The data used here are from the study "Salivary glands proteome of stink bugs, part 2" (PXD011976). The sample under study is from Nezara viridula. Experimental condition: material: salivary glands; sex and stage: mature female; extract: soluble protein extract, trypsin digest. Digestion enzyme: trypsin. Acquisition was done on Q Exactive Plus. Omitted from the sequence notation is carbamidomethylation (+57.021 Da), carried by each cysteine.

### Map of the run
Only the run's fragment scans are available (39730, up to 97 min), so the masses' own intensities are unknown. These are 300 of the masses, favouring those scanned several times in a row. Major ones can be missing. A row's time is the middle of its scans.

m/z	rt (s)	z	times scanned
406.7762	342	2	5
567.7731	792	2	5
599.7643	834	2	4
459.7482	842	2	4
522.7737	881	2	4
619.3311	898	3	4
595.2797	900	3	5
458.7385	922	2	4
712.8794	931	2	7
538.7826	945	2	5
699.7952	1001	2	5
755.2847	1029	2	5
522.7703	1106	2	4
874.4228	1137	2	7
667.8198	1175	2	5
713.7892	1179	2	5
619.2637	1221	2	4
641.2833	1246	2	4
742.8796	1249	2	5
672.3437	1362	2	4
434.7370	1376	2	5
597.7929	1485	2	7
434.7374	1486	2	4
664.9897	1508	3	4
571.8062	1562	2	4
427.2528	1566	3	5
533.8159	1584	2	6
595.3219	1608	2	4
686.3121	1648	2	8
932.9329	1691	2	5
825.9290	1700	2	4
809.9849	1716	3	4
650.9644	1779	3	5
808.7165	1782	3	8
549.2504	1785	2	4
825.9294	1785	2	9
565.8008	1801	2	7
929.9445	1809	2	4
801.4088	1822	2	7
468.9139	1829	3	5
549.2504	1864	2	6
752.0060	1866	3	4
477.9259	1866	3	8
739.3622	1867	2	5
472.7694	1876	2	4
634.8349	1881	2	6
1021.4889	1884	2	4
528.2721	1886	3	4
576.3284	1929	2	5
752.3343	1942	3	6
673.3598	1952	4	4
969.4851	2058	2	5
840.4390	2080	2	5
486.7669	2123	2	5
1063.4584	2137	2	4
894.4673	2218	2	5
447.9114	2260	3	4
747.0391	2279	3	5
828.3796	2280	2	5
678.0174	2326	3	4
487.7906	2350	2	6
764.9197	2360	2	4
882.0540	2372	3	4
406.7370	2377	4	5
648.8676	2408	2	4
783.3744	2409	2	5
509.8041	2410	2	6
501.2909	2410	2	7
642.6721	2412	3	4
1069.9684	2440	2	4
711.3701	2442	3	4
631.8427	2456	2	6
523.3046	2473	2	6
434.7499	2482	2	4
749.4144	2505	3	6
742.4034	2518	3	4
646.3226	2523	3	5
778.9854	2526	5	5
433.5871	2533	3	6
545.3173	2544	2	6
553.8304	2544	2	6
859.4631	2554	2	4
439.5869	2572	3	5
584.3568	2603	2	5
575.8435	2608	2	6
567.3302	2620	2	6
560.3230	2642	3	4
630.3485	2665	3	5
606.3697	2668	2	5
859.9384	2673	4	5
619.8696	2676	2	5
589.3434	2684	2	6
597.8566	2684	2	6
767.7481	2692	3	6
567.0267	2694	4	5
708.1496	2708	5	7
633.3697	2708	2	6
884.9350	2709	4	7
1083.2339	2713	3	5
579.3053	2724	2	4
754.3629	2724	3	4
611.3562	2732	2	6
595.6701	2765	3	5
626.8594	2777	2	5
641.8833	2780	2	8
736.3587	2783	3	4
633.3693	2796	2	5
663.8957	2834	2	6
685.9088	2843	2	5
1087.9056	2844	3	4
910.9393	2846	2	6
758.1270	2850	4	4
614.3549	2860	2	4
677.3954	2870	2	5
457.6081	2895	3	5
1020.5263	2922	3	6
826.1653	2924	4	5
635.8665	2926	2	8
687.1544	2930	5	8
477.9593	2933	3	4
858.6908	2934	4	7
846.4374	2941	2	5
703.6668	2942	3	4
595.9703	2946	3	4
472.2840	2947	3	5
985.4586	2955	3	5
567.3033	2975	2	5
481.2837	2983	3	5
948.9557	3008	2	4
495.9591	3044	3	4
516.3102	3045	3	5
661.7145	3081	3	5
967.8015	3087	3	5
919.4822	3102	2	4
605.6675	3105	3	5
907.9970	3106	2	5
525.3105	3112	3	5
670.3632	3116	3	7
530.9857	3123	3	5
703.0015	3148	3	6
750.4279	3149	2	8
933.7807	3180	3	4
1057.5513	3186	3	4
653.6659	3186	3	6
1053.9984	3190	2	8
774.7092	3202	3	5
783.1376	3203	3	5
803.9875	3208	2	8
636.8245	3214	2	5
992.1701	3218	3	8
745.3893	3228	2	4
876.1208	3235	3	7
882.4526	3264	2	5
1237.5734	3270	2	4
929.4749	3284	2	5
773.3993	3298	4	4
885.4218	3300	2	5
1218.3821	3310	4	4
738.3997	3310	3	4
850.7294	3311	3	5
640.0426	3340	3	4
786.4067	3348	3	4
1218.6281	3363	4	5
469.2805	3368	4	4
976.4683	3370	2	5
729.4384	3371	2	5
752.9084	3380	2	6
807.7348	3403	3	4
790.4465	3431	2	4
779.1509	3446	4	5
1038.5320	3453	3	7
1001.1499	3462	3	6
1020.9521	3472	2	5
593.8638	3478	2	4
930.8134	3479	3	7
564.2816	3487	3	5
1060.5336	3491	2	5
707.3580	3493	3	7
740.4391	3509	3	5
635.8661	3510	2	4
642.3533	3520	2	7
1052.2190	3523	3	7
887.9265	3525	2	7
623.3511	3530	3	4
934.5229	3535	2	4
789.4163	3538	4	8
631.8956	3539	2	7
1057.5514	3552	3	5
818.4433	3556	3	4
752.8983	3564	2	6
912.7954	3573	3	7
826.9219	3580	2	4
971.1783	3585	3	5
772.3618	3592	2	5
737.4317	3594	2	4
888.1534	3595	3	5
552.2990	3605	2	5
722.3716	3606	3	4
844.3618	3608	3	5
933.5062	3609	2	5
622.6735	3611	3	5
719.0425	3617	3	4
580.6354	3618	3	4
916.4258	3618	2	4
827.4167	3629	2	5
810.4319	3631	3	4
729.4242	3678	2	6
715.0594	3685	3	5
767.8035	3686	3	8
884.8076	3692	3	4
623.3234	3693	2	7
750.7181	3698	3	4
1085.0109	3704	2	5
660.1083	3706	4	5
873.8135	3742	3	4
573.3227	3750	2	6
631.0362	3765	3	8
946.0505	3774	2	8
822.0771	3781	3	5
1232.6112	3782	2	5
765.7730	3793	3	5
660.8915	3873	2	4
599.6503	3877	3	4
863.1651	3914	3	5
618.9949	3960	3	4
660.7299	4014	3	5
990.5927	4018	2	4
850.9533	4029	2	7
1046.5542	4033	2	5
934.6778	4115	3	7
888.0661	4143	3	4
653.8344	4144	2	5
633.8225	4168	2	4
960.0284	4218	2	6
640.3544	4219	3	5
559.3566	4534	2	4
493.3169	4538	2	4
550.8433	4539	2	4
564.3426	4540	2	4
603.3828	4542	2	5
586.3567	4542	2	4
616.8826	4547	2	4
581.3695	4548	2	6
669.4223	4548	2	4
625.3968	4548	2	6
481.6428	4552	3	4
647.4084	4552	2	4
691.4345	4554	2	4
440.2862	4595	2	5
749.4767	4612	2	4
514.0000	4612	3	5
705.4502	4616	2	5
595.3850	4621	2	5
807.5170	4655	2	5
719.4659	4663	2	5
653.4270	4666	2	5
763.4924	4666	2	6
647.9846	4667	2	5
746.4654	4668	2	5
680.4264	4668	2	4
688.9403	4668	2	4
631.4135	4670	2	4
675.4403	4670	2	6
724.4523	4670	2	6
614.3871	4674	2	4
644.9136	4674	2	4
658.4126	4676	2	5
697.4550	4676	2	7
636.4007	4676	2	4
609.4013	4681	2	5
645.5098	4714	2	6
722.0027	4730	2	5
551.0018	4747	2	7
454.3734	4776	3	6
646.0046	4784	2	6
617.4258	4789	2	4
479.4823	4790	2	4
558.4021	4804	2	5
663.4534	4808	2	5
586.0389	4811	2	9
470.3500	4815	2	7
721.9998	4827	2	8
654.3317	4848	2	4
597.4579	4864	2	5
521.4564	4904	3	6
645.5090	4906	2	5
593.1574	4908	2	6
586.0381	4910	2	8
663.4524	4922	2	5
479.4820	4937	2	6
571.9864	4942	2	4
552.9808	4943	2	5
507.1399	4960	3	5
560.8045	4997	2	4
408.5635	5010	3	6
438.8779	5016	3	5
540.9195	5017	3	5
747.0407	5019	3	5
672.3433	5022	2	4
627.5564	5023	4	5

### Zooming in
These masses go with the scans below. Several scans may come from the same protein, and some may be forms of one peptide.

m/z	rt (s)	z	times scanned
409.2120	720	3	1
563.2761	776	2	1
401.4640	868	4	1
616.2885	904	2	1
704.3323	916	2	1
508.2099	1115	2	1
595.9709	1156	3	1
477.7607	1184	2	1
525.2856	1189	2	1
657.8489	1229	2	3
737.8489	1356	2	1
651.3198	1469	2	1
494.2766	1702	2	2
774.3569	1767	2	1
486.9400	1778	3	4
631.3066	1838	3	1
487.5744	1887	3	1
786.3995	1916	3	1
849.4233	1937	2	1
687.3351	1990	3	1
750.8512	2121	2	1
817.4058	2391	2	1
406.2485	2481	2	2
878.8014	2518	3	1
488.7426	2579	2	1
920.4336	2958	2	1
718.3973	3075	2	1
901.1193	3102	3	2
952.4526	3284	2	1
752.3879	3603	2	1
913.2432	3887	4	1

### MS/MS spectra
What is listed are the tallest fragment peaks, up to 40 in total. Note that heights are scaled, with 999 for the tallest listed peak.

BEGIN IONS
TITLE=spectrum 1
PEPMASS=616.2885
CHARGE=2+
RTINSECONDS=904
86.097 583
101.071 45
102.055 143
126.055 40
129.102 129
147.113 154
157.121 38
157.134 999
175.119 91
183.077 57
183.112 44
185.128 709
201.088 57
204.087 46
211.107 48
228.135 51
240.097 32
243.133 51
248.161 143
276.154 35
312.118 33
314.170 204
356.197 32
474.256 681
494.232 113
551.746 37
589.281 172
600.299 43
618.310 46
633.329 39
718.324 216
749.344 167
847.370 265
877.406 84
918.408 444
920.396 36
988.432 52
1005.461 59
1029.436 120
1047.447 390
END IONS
Identified fragments: 86.097 = Imm-L/I, 102.055 = Imm-E, 129.102 = y1-18, 147.113 = y1, 157.134 = a2, 183.077 = EA-18 internal, 185.128 = b2, 201.088 = EA internal, 243.133 = LE internal, 248.161 = y2, 314.170 = b3, 474.256 = y4, 589.281 = y5, 718.324 = y6, 847.370 = y7, 918.408 = y8, 1029.436 = y9-18, 1047.447 = y9
Assignment: ALEAEEDPETK
Match probability: 99%

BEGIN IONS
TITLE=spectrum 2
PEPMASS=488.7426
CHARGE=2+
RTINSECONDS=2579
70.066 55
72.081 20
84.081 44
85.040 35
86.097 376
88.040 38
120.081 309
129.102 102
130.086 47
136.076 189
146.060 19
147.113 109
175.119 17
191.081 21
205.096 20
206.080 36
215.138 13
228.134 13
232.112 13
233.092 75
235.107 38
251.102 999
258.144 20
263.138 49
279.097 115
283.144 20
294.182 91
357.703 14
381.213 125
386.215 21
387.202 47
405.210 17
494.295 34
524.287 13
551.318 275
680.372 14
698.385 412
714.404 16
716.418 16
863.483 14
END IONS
Identified fragments: 84.081 = Imm-K-17, 86.097 = Imm-L/I, 88.040 = a1, 120.081 = Imm-F, 129.102 = y1-18, 130.086 = y1-17, 136.076 = Imm-Y, 147.113 = y1, 205.096 = FG internal, 235.107 = SF internal, 251.102 = a2, 258.144 = GLS internal, 279.097 = b2, 294.182 = y2, 381.213 = y3, 405.210 = FGLS internal, 494.295 = y4, 551.318 = y5, 680.372 = y6-18, 698.385 = y6
Assignment: DYFGLSFK
Match probability: 99%

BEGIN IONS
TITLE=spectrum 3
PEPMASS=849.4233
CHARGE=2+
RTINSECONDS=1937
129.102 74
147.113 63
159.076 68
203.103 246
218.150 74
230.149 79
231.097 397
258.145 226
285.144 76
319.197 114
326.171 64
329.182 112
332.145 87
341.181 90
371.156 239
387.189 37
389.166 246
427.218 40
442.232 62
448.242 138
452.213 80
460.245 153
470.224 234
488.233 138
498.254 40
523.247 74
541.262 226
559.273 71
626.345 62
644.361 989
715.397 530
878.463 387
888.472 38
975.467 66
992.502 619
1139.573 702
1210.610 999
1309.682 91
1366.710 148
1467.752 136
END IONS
Identified fragments: 129.102 = y1-18, 147.113 = y1, 159.076 = TG internal, 203.103 = a2, 218.150 = y2, 231.097 = b2, 258.145 = TGV internal, 319.197 = y3, 326.171 = PVE internal, 329.182 = TGVA internal, 332.145 = b3, 371.156 = b4-18, 387.189 = ETGV internal, 389.166 = b4, 427.218 = PVET internal, 448.242 = y4, 470.224 = b5-18, 488.233 = b5, 498.254 = PVETA internal, 541.262 = b6-18, 559.273 = b6, 626.345 = y6-18, 644.361 = y6, 715.397 = y7, 878.463 = y8, 992.502 = y9, 1139.573 = y10, 1210.610 = y11, 1309.682 = y12, 1366.710 = y13, 1467.752 = y14
Assignment: TETGVAFNYAPVETAK
Match probability: 99%

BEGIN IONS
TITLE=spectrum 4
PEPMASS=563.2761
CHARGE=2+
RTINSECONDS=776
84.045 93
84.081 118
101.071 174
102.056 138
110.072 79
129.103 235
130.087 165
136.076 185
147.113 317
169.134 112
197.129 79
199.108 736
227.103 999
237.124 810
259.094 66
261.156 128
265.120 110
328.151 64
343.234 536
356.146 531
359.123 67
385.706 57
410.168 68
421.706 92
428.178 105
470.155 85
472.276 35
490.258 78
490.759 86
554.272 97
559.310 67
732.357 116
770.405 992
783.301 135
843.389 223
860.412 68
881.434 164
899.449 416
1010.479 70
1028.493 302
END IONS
Identified fragments: 84.045 = Imm-E-18, 84.081 = Imm-K-17, 102.056 = Imm-E, 129.103 = y1-18, 130.087 = y1-17, 147.113 = y1, 169.134 = PV-28 internal, 197.129 = PV internal, 199.108 = a2, 227.103 = b2, 259.094 = EE internal, 328.151 = a3, 343.234 = y3, 356.146 = b3, 385.706 = y7(2+), 428.178 = EPNS internal, 472.276 = y4, 554.272 = precursor-18(2+), 559.310 = y5, 770.405 = y7, 881.434 = y8-18, 899.449 = y8, 1010.479 = y9-18, 1028.493 = y9
Assignment: PEEPNSEPVK
Match probability: 99%

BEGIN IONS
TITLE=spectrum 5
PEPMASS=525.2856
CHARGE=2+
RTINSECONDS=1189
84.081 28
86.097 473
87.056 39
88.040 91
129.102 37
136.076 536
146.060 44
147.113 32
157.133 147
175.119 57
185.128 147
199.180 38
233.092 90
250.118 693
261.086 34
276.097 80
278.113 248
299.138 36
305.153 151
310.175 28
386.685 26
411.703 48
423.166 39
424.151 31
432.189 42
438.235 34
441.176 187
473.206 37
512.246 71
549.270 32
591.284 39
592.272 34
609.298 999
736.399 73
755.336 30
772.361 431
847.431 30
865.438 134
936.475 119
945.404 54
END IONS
Identified fragments: 84.081 = Imm-K-17, 86.097 = Imm-L/I, 129.102 = y1-18, 136.076 = Imm-Y, 147.113 = y1, 157.133 = a2, 185.128 = b2, 310.175 = y2, 438.235 = y3, 549.270 = y4-17, 736.399 = y6, 847.431 = y7-18, 865.438 = y7, 936.475 = y8
Assignment: IAEGLQQYK
Match probability: 99%

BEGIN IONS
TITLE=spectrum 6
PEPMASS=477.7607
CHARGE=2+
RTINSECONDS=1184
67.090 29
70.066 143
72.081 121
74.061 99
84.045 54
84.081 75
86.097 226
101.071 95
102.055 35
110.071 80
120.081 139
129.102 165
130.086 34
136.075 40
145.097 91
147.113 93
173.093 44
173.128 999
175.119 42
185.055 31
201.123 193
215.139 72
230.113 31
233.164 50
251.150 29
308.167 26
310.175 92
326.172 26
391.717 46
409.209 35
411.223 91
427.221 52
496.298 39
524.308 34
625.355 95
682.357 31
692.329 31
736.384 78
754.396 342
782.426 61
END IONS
Identified fragments: 72.081 = Imm-V, 74.061 = a1, 84.045 = Imm-E-18, 84.081 = Imm-K-17, 86.097 = Imm-L/I, 102.055 = Imm-E, 129.102 = y1-18, 130.086 = y1-17, 136.075 = Imm-Y, 147.113 = y1, 173.128 = a2, 201.123 = b2, 215.139 = TL internal, 310.175 = y2, 411.223 = y3, 524.308 = y4, 625.355 = y5, 736.384 = y6-18, 754.396 = y6
Assignment: TVETLTYK
Match probability: 99%

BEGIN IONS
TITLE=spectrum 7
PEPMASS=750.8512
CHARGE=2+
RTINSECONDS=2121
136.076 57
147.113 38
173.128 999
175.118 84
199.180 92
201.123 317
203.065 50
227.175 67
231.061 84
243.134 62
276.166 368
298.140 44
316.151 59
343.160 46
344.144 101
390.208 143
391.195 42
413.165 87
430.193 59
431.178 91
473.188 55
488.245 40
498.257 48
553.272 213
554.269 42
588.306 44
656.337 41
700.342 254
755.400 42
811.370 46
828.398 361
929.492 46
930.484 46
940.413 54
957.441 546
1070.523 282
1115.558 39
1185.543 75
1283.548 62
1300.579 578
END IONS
Identified fragments: none made
Assignment: no reliable match

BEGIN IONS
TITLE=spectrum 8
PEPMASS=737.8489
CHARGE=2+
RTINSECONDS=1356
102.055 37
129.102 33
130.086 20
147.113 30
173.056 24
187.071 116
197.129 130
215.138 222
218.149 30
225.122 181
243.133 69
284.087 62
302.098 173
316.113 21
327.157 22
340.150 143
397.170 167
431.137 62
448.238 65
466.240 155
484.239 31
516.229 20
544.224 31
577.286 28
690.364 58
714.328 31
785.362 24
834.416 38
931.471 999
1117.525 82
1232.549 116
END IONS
Identified fragments: 102.055 = a1, 129.102 = y1-18, 130.086 = y1-17, 147.113 = y1, 173.056 = DG internal, 187.071 = GE internal, 215.138 = a2, 218.149 = y2, 225.122 = b2-18, 243.133 = b2, 284.087 = DGE-18 internal, 302.098 = DGE internal, 340.150 = b3-18, 397.170 = b4-18, 448.238 = y4, 466.240 = y9(2+), 484.239 = PGSLE internal, 516.229 = a5, 544.224 = b5, 577.286 = y5, 690.364 = y6, 834.416 = y8, 931.471 = y9, 1117.525 = y11, 1232.549 = y12
Assignment: ELDGEPGSLETEAK
Match probability: 99%

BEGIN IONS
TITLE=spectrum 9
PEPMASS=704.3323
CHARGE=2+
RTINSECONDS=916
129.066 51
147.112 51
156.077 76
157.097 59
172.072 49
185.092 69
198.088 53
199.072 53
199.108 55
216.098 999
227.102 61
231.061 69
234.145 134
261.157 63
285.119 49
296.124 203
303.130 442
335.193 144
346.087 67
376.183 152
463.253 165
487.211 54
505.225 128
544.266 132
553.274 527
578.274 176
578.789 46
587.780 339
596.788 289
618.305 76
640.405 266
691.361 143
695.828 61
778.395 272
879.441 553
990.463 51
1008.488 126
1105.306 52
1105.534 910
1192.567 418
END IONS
Identified fragments: 147.112 = y1, 157.097 = SP-28 internal, 185.092 = SP internal, 198.088 = b2-18, 199.072 = b2-17, 199.108 = PE-28 internal, 216.098 = b2, 227.102 = PE internal, 234.145 = y2, 285.119 = b3-18, 303.130 = b3, 335.193 = y3, 463.253 = y4, 544.266 = y10-18(2+), 553.274 = y10(2+), 578.274 = y5, 587.780 = y11-18(2+), 596.788 = y11(2+), 691.361 = y6, 695.828 = precursor-17(2+), 778.395 = y7, 879.441 = y8, 990.463 = y9-18, 1008.488 = y9, 1105.534 = y10, 1192.567 = y11
Assignment: TNSPETSLDQTSK
Match probability: 99%

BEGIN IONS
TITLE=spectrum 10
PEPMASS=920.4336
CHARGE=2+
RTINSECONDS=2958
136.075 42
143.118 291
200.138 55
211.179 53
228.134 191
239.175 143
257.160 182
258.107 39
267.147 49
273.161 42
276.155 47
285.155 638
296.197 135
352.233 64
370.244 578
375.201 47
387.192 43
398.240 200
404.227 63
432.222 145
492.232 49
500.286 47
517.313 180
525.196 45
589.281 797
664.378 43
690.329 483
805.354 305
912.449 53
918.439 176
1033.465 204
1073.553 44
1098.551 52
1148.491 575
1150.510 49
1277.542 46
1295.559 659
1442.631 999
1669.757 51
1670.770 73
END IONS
Identified fragments: 143.118 = a2, 200.138 = a3, 228.134 = b3, 257.160 = a4, 267.147 = b4-18, 276.155 = y2, 285.155 = b4, 370.244 = a5, 375.201 = GGIF internal, 398.240 = b5, 492.232 = y4, 525.196 = FFDD internal, 589.281 = y5, 690.329 = y6, 805.354 = y7, 918.439 = y8, 1033.465 = y9, 1148.491 = y10, 1277.542 = y11-18, 1295.559 = y11, 1442.631 = y12, 1669.757 = y15, 1670.770 = y15 isotope
Assignment: GIGGIFFDDLDTPSEEK
Match probability: 99%

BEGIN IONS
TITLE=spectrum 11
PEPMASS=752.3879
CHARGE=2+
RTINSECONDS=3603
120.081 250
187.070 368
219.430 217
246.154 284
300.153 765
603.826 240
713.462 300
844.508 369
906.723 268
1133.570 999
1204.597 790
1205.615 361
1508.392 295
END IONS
Identified fragments: 187.070 = b2, 246.154 = y2, 300.153 = b3, 713.462 = y6, 844.508 = y7, 1133.570 = y9, 1204.597 = y10
Assignment: DALACEMLQLIAR
Match probability: 99%

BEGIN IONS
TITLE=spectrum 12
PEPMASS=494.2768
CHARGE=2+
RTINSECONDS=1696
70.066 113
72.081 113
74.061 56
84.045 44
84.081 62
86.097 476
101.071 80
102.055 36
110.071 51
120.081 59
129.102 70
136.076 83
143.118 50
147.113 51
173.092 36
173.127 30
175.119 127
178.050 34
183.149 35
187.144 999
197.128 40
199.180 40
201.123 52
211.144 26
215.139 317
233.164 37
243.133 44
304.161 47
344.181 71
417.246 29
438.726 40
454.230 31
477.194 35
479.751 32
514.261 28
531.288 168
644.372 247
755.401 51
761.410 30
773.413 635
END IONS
Identified fragments: 74.061 = a1, 84.045 = Imm-E-18, 86.097 = Imm-L/I, 102.055 = Imm-E, 175.119 = y1, 187.144 = a2, 197.128 = b2-18, 215.139 = b2, 243.133 = LE internal, 304.161 = y2, 344.181 = b3, 417.246 = y3, 514.261 = y4-17, 531.288 = y4, 644.372 = y5, 755.401 = y6-18, 773.413 = y6
Assignment: TLEINIER
Match probability: 99%

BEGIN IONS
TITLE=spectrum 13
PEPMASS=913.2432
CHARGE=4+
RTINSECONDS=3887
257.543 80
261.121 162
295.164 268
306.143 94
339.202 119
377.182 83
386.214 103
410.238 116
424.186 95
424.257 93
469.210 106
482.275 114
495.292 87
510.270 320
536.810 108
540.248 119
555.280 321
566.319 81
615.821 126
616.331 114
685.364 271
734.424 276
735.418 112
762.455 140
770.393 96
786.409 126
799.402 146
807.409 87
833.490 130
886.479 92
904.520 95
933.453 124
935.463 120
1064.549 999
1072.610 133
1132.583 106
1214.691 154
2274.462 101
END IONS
Identified fragments: none made
Assignment: no reliable match

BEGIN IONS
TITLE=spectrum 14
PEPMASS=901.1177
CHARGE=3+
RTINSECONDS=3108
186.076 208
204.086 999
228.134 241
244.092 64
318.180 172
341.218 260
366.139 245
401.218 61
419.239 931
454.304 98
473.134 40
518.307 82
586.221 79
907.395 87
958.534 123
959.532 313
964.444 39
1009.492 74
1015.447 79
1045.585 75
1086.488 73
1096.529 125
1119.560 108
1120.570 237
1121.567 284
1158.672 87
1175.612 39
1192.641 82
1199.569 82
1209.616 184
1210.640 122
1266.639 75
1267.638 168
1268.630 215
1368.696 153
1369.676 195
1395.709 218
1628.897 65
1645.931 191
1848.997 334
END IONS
Identified fragments: none made
Assignment: no reliable match

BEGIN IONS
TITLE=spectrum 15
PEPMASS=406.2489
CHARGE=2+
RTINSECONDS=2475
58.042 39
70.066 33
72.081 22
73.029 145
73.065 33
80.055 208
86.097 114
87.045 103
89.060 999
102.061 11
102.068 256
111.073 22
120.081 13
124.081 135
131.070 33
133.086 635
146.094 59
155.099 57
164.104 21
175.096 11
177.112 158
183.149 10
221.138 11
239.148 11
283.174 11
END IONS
Identified fragments: none made
Assignment: unknown

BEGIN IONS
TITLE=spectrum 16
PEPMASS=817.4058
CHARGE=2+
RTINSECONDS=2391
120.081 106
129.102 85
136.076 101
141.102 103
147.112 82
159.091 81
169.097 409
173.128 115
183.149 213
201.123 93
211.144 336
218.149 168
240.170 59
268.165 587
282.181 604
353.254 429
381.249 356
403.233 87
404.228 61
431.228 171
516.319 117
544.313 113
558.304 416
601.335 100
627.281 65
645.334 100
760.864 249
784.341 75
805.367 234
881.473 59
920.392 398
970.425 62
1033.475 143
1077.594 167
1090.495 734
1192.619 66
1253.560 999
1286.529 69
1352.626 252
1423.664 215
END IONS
Identified fragments: 129.102 = y1-18, 136.076 = Imm-Y, 141.102 = PA-28 internal, 147.112 = y1, 159.091 = Imm-W, 169.097 = PA internal, 183.149 = a2, 201.123 = y2-17, 211.144 = b2, 218.149 = y2, 268.165 = PAV internal, 282.181 = b3, 353.254 = a4, 381.249 = b4, 404.228 = y3, 431.228 = PAVY internal, 516.319 = a5, 544.313 = b5, 558.304 = y5, 601.335 = b6, 627.281 = y11(2+), 645.334 = y6, 760.864 = y14(2+), 805.367 = y7, 920.392 = y8, 1033.475 = y9, 1090.495 = y10, 1253.560 = y11, 1352.626 = y12, 1423.664 = y13
Assignment: LPAVYGIDCSPGWAK
Match probability: 99%

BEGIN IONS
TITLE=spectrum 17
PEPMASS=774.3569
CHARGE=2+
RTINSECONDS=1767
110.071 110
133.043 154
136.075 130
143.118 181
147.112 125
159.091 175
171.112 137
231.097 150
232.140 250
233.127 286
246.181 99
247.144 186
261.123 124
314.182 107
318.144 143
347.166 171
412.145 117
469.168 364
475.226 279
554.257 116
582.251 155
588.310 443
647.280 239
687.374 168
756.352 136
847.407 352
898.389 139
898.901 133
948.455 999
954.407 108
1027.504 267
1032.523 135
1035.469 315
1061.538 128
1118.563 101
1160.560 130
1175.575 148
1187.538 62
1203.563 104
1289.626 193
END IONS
Identified fragments: 133.043 = Imm-C(cam), 143.118 = GI-28 internal, 171.112 = GI internal, 231.097 = a2, 232.140 = y2, 347.166 = y3, 412.145 = b5-18, 469.168 = b6-18, 475.226 = y4, 582.251 = b7-18, 588.310 = y5, 687.374 = y6, 847.407 = y7, 948.455 = y8, 1061.538 = y9, 1118.563 = y10, 1175.575 = y11, 1289.626 = y13
Assignment: EEGGGGITCVLQDGR
Match probability: 99%

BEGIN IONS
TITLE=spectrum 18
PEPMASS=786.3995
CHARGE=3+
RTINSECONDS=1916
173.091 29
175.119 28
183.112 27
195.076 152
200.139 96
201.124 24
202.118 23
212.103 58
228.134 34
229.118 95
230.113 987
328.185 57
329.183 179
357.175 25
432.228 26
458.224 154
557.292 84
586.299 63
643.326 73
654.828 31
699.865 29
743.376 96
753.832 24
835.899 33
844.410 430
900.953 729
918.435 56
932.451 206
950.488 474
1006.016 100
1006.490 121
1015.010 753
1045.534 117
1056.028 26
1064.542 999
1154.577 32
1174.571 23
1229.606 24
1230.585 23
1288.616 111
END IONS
Identified fragments: 175.119 = y1, 183.112 = SL-18 internal, 200.139 = QV-28 internal, 201.124 = SL internal, 202.118 = a2, 212.103 = b2-18, 228.134 = QV internal, 229.118 = VE internal, 230.113 = b2, 328.185 = VEV internal, 329.183 = b3, 357.175 = QVE internal, 458.224 = b4, 557.292 = b5, 586.299 = y9(2+), 643.326 = y10(2+), 699.865 = y11(2+), 743.376 = y12(2+), 835.899 = y14-17(2+), 844.410 = y14(2+), 900.953 = y15(2+), 918.435 = y7, 950.488 = y16(2+), 1006.490 = y17-17(2+), 1015.010 = y17(2+), 1056.028 = y18-17(2+), 1064.542 = y18(2+), 1154.577 = y9-17
Assignment: TQVEVLDSSLNPRPEQNFQR
Match probability: 99%

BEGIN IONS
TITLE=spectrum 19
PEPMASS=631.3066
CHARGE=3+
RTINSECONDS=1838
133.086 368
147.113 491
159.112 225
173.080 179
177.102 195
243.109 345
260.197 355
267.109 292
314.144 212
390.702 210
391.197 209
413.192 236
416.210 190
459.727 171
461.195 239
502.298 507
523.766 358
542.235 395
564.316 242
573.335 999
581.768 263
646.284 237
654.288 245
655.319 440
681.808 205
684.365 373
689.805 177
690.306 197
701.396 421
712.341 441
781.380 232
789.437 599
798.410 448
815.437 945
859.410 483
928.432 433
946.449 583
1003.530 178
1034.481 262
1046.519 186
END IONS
Identified fragments: 147.113 = y1, 243.109 = NQ internal, 260.197 = y2, 267.109 = HE internal, 314.144 = NQA internal, 413.192 = b3, 502.298 = y4, 542.235 = b4, 573.335 = y5, 655.319 = b5, 684.365 = y6-17, 701.396 = y6, 712.341 = b6, 798.410 = y7-17, 815.437 = y7, 859.410 = b7, 928.432 = b8-18, 946.449 = b8
Assignment: FQHEIGFSMNQANQIK
Match probability: 99%

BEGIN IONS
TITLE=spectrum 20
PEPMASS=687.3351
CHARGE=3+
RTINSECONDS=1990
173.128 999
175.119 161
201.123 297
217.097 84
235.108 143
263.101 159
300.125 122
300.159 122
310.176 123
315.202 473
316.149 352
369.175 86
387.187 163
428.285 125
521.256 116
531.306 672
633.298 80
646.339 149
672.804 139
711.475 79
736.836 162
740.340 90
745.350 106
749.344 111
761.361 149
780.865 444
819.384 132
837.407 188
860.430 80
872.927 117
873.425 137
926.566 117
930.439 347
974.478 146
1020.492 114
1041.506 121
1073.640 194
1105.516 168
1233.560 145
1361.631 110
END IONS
Identified fragments: 173.128 = a2, 175.119 = y1, 201.123 = b2, 316.149 = b3, 369.175 = b4-18, 387.187 = b4, 531.306 = y4, 646.339 = y5, 672.804 = y11-17(2+), 736.836 = y12-17(2+), 745.350 = y12(2+), 761.361 = y6, 780.865 = y13(2+), 837.407 = y14(2+), 860.430 = y7, 872.927 = y15(2+), 873.425 = y15(2+) isotope, 930.439 = y16(2+), 974.478 = y8, 1105.516 = y9, 1233.560 = y10, 1361.631 = y11
Assignment: SLDALAQQQMNVDDPMKR
Match probability: 99%

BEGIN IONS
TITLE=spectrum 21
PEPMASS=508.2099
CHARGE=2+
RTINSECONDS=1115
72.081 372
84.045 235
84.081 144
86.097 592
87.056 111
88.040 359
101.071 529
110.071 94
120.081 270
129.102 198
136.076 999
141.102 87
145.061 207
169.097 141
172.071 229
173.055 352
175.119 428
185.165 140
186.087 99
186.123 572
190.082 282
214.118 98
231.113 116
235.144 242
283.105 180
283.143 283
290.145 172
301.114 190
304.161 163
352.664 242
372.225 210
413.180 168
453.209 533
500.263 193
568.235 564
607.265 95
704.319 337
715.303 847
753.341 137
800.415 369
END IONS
Identified fragments: 84.045 = Imm-Q-17, 88.040 = a1, 101.071 = Imm-Q, 120.081 = Imm-F, 136.076 = Imm-Y, 145.061 = a2, 173.055 = b2, 175.119 = y1, 186.087 = GQ internal, 283.105 = b3-18, 290.145 = y2, 301.114 = b3, 413.180 = y6-18(2+), 453.209 = y3, 568.235 = y4, 715.303 = y5
Assignment: DGQFDYDR
Match probability: 99%

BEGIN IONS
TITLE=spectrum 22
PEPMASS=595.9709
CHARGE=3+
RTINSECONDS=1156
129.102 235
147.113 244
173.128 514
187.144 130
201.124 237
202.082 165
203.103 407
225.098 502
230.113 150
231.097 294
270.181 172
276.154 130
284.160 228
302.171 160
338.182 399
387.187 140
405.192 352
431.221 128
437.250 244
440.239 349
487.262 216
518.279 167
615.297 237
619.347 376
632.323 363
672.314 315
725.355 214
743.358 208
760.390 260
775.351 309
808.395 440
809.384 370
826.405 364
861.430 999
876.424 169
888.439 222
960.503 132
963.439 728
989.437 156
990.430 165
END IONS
Identified fragments: 129.102 = y1-18, 147.113 = y1, 173.128 = TV-28 internal, 201.124 = TV internal, 202.082 = SGG internal, 203.103 = y3(2+), 225.098 = b2, 230.113 = TQ internal, 276.154 = y2, 284.160 = TVT-18 internal, 302.171 = TVT internal, 338.182 = b3, 387.187 = y3-18, 405.192 = y3, 431.221 = y7(2+), 437.250 = b4, 518.279 = y4, 615.297 = y5-17, 632.323 = y5, 725.355 = b8, 743.358 = y6-17, 760.390 = y6, 808.395 = b9-18, 826.405 = b9, 861.430 = y7, 960.503 = y8
Assignment: SHLVSSGGTVTQNIEEK
Match probability: 99%

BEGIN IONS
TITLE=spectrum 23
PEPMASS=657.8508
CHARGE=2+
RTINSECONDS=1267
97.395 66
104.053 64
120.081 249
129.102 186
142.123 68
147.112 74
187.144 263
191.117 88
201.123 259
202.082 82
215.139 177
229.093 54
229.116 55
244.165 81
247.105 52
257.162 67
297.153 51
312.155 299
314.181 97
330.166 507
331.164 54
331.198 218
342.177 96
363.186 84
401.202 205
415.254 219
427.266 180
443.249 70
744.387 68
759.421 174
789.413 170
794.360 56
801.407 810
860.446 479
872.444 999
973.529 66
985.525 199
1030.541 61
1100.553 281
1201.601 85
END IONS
Identified fragments: 129.102 = y1-18, 147.112 = y1, 187.144 = a2, 201.123 = DI-28 internal, 215.139 = b2, 229.116 = DI internal, 244.165 = y2, 312.155 = b3-18, 330.166 = b3, 331.198 = y3, 342.177 = GGQV internal, 401.202 = TDIA internal, 415.254 = a4, 443.249 = b4, 744.387 = y7, 801.407 = y8, 872.444 = y9, 985.525 = y10, 1100.553 = y11, 1201.601 = y12
Assignment: LTDIAGGQVESPK
Match probability: 99%

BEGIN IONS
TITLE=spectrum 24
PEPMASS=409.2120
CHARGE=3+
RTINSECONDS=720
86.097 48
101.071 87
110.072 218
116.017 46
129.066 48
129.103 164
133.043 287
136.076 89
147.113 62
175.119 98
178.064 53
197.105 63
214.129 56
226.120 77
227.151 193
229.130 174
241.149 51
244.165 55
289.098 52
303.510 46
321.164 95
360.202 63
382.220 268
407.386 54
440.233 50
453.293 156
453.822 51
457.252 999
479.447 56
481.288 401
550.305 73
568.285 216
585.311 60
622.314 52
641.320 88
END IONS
Identified fragments: none made
Assignment: no confident match

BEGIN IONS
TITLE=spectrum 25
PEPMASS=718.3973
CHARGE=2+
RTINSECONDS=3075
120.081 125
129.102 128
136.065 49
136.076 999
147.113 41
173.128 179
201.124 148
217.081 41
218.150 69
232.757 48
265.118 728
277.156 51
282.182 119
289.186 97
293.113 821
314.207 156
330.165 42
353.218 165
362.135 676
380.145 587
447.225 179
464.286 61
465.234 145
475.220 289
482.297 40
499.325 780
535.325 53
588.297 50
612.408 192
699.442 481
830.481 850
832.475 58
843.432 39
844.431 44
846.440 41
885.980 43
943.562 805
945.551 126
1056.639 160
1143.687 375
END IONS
Identified fragments: 129.102 = y1-18, 136.076 = Imm-Y, 147.113 = y1, 201.124 = y2-17, 217.081 = ES internal, 218.150 = y2, 265.118 = a2, 282.182 = PLA internal, 289.186 = y3, 293.113 = b2, 314.207 = SIL internal, 330.165 = ESI internal, 353.218 = PLAA internal, 362.135 = b3-18, 380.145 = b3, 475.220 = b4-18, 482.297 = y5-17, 499.325 = y5, 588.297 = b5-18, 612.408 = y6, 699.442 = y7, 830.481 = y8, 943.562 = y9, 1056.639 = y10, 1143.687 = y11
Assignment: YESILMSLPLAAK
Match probability: 99%

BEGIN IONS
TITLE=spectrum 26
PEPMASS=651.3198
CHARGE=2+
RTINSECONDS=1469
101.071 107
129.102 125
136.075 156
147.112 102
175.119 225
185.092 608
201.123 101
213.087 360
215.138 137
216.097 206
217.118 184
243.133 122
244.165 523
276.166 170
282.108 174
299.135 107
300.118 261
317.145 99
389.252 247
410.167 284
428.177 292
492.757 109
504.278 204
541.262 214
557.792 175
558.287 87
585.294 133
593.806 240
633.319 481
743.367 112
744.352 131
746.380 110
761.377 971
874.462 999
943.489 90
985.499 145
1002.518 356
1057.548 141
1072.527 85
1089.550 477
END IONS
Identified fragments: 101.071 = Imm-Q, 175.119 = y1, 185.092 = a2, 213.087 = b2, 215.138 = IT internal, 216.097 = SQ internal, 276.166 = y2, 282.108 = b3-18, 300.118 = b3, 389.252 = y3, 410.167 = b4-18, 428.177 = b4, 492.757 = y8-18(2+), 504.278 = y4, 541.262 = b5, 585.294 = y10-17(2+), 593.806 = y10(2+), 633.319 = y5, 743.367 = y6-18, 744.352 = y6-17, 761.377 = y6, 874.462 = y7, 985.499 = y8-17, 1002.518 = y8, 1072.527 = y9-17, 1089.550 = y9
Assignment: DPSQLQEDITR
Match probability: 99%

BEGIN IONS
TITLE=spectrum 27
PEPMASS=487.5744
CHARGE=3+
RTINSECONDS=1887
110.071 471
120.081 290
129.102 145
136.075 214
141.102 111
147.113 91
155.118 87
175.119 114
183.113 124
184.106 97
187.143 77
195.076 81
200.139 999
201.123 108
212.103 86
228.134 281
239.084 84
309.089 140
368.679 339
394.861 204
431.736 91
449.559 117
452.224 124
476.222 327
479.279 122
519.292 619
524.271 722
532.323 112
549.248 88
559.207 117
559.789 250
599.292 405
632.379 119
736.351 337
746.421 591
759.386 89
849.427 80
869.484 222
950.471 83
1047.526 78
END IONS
Identified fragments: 110.071 = Imm-H, 120.081 = Imm-F, 136.075 = Imm-Y, 175.119 = y1, 184.106 = a2, 195.076 = b2-17, 212.103 = b2, 368.679 = y5(2+), 449.559 = y11(3+), 452.224 = y3, 524.271 = y8(2+), 559.789 = y9(2+), 599.292 = y4, 736.351 = y5, 849.427 = y6, 1047.526 = y8
Assignment: NPMAPTIHFNYR
Match probability: 99%

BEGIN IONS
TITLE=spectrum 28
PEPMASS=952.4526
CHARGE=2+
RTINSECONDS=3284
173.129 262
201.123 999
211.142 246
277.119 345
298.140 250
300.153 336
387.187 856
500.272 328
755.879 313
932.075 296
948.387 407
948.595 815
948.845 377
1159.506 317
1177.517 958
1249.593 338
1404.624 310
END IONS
Identified fragments: 173.129 = a2, 201.123 = b2, 298.140 = b3-18, 300.153 = LDA internal, 387.187 = b4, 500.272 = b5, 1404.624 = y12
Assignment: SLDALAQQQMNVDDPMK
Match probability: 60%

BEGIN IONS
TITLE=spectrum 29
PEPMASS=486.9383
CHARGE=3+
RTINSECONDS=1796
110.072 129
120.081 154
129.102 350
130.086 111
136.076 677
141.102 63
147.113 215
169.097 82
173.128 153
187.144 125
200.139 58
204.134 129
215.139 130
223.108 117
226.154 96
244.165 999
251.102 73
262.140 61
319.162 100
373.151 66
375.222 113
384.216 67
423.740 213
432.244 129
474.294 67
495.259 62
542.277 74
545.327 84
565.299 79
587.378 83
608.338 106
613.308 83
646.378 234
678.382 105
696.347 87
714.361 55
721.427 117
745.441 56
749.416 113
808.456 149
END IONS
Identified fragments: 129.102 = y1-18, 130.086 = y1-17, 147.113 = y1, 204.134 = y2, 319.162 = y3, 432.244 = y4, 542.277 = b6, 545.327 = y5, 613.308 = b7, 646.378 = y6, 696.347 = b8-18, 714.361 = b8, 745.441 = y7
Assignment: GGKPAMATVTLLDGK
Match probability: 99%

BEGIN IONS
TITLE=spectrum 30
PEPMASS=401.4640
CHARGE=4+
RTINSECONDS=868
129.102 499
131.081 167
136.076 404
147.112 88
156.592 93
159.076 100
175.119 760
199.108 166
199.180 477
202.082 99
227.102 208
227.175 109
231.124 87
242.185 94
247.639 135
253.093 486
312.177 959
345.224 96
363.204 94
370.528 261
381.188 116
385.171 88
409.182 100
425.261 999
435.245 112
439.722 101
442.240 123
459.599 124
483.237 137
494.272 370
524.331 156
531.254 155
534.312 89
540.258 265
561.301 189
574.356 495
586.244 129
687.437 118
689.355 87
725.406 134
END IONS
Identified fragments: 131.081 = SA-28 internal, 156.592 = y2(2+), 159.076 = SA internal, 175.119 = y1, 199.108 = PE-28 internal, 202.082 = SN internal, 227.102 = PE internal, 242.185 = b2, 247.639 = b4(2+), 253.093 = HD internal, 312.177 = y2, 363.204 = y6(2+), 370.528 = y10(3+), 381.188 = KHD internal, 385.171 = PESA internal, 425.261 = y3, 439.722 = b8(2+), 442.240 = y8(2+), 483.237 = b9(2+), 494.272 = b4, 524.331 = y4, 531.254 = b10-18(2+), 540.258 = b10(2+), 586.244 = PESASN internal, 725.406 = y6
Assignment: LKHDPESASNVLHR
Match probability: 99%

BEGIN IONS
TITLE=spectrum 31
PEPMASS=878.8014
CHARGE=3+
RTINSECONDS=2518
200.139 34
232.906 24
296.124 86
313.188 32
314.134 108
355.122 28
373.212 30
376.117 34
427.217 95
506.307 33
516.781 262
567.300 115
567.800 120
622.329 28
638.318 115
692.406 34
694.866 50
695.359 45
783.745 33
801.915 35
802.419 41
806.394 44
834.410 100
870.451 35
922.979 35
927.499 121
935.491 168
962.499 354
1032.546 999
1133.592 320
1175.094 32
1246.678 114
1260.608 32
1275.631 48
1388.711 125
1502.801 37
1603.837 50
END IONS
Identified fragments: 296.124 = PSE-18 internal, 314.134 = PSE internal, 427.217 = PSEL internal, 506.307 = y4, 516.781 = y10(2+), 567.300 = y11(2+), 567.800 = y11(2+) isotope, 622.329 = b6, 638.318 = b13(2+), 692.406 = y6, 694.866 = b14(2+), 870.451 = b18-17(2+), 935.491 = y9, 962.499 = b10, 1032.546 = y10, 1133.592 = y11, 1246.678 = y12, 1275.631 = b13, 1388.711 = b14
Assignment: KPPNNAPSGVPSELITPGGESVFIAR
Match probability: 90%

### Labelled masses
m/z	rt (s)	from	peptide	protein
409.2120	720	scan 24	no label	-
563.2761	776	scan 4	PEEPNSEPVK	Moesin/ezrin/radixin homolog 1 (A0A9P0H1N5)
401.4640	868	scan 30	LKHDPESASNVLHR	Moesin/ezrin/radixin homolog 1 (A0A9P0H1N5)
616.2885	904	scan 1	ALEAEEDPETK	coproporphyrinogen oxidase (A0A9P0MTA7)
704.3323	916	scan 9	TNSPETSLDQTSK	Moesin/ezrin/radixin homolog 1 (A0A9P0H1N5)
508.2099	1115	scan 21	DGQFDYDR	GH26 domain-containing protein (A0A9P0E342)
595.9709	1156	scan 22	SHLVSSGGTVTQNIEEK	Moesin/ezrin/radixin homolog 1 (A0A9P0H1N5)
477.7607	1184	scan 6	TVETLTYK	Moesin/ezrin/radixin homolog 1 (A0A9P0H1N5)
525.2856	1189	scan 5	IAEGLQQYK	GH26 domain-containing protein (A0A9P0E342)
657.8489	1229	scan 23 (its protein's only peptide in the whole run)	LTDIAGGQVESPK	CTLH domain-containing protein (A0A9P0EGU7) (rests on one peptide)
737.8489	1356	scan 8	ELDGEPGSLETEAK	Moesin/ezrin/radixin homolog 1 (A0A9P0H1N5)
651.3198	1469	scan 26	DPSQLQEDITR	Moesin/ezrin/radixin homolog 1 (A0A9P0H1N5)
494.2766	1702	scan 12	TLEINIER	Moesin/ezrin/radixin homolog 1 (A0A9P0H1N5)
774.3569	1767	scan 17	EEGGGGITCVLQDGR	coproporphyrinogen oxidase (A0A9P0MTA7)
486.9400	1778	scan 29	GGKPAMATVTLLDGK	Moesin/ezrin/radixin homolog 1 (A0A9P0H1N5)
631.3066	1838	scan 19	FQHEIGFSMNQANQIK	GH26 domain-containing protein (A0A9P0E342)
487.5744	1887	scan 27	NPMAPTIHFNYR	coproporphyrinogen oxidase (A0A9P0MTA7)
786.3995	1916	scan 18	TQVEVLDSSLNPRPEQNFQR	Moesin/ezrin/radixin homolog 1 (A0A9P0H1N5)
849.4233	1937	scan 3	TETGVAFNYAPVETAK	Moesin/ezrin/radixin homolog 1 (A0A9P0H1N5)
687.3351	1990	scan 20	SLDALAQQQMNVDDPMKR	Moesin/ezrin/radixin homolog 1 (A0A9P0H1N5)
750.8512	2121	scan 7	no label	-
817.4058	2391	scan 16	LPAVYGIDCSPGWAK	GH26 domain-containing protein (A0A9P0E342)
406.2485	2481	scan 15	no label	-
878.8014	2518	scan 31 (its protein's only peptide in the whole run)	KPPNNAPSGVPSELITPGGESVFIAR	U6 small nuclear RNA (adenine-(43)-N(6))-methyltransferase (A0A9P0MMP4) (rests on one peptide)
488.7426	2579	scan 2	DYFGLSFK	Moesin/ezrin/radixin homolog 1 (A0A9P0H1N5)
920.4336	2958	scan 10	GIGGIFFDDLDTPSEEK	coproporphyrinogen oxidase (A0A9P0MTA7)
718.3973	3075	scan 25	YESILMSLPLAAK	coproporphyrinogen oxidase (A0A9P0MTA7)
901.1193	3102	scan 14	no label	-
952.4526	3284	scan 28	SLDALAQQQMNVDDPMK (uncertain)	Moesin/ezrin/radixin homolog 1 (A0A9P0H1N5), if the peptide is right
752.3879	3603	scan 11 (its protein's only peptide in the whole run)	DALACEMLQLIAR	Uncharacterized protein (A0A9P0MG90) (rests on one peptide)
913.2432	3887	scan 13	no label	-

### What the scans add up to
- Scans 1, 10, 17, 25 and 27: 5 peptides of coproporphyrinogen oxidase (NEZAVI_LOCUS11350, A0A9P0MTA7). These scans cover residues 97-107, 116-130, 182-193, 264-280 and 345-357 of its 390 residues.
- Scans 2, 3, 4, 6, 8, 9, 12, 18, 20, 22, 26, 29 and 30: 13 peptides of Moesin/ezrin/radixin homolog 1 (NEZAVI_LOCUS4608, A0A9P0H1N5). These scans cover residues 2-11, 18-40, 61-68, 104-114, 327-346, 355-372, 646-658, 719-748, 803-816, 851-867 and 1048-1055 of its 1112 residues. Scan 28 may belong here too.
- Scans 5, 16, 19 and 21: 4 peptides of GH26 domain-containing protein (NEZAVI_LOCUS681, A0A9P0E342). These scans cover residues 83-98, 104-118, 193-201 and 319-326 of its 373 residues.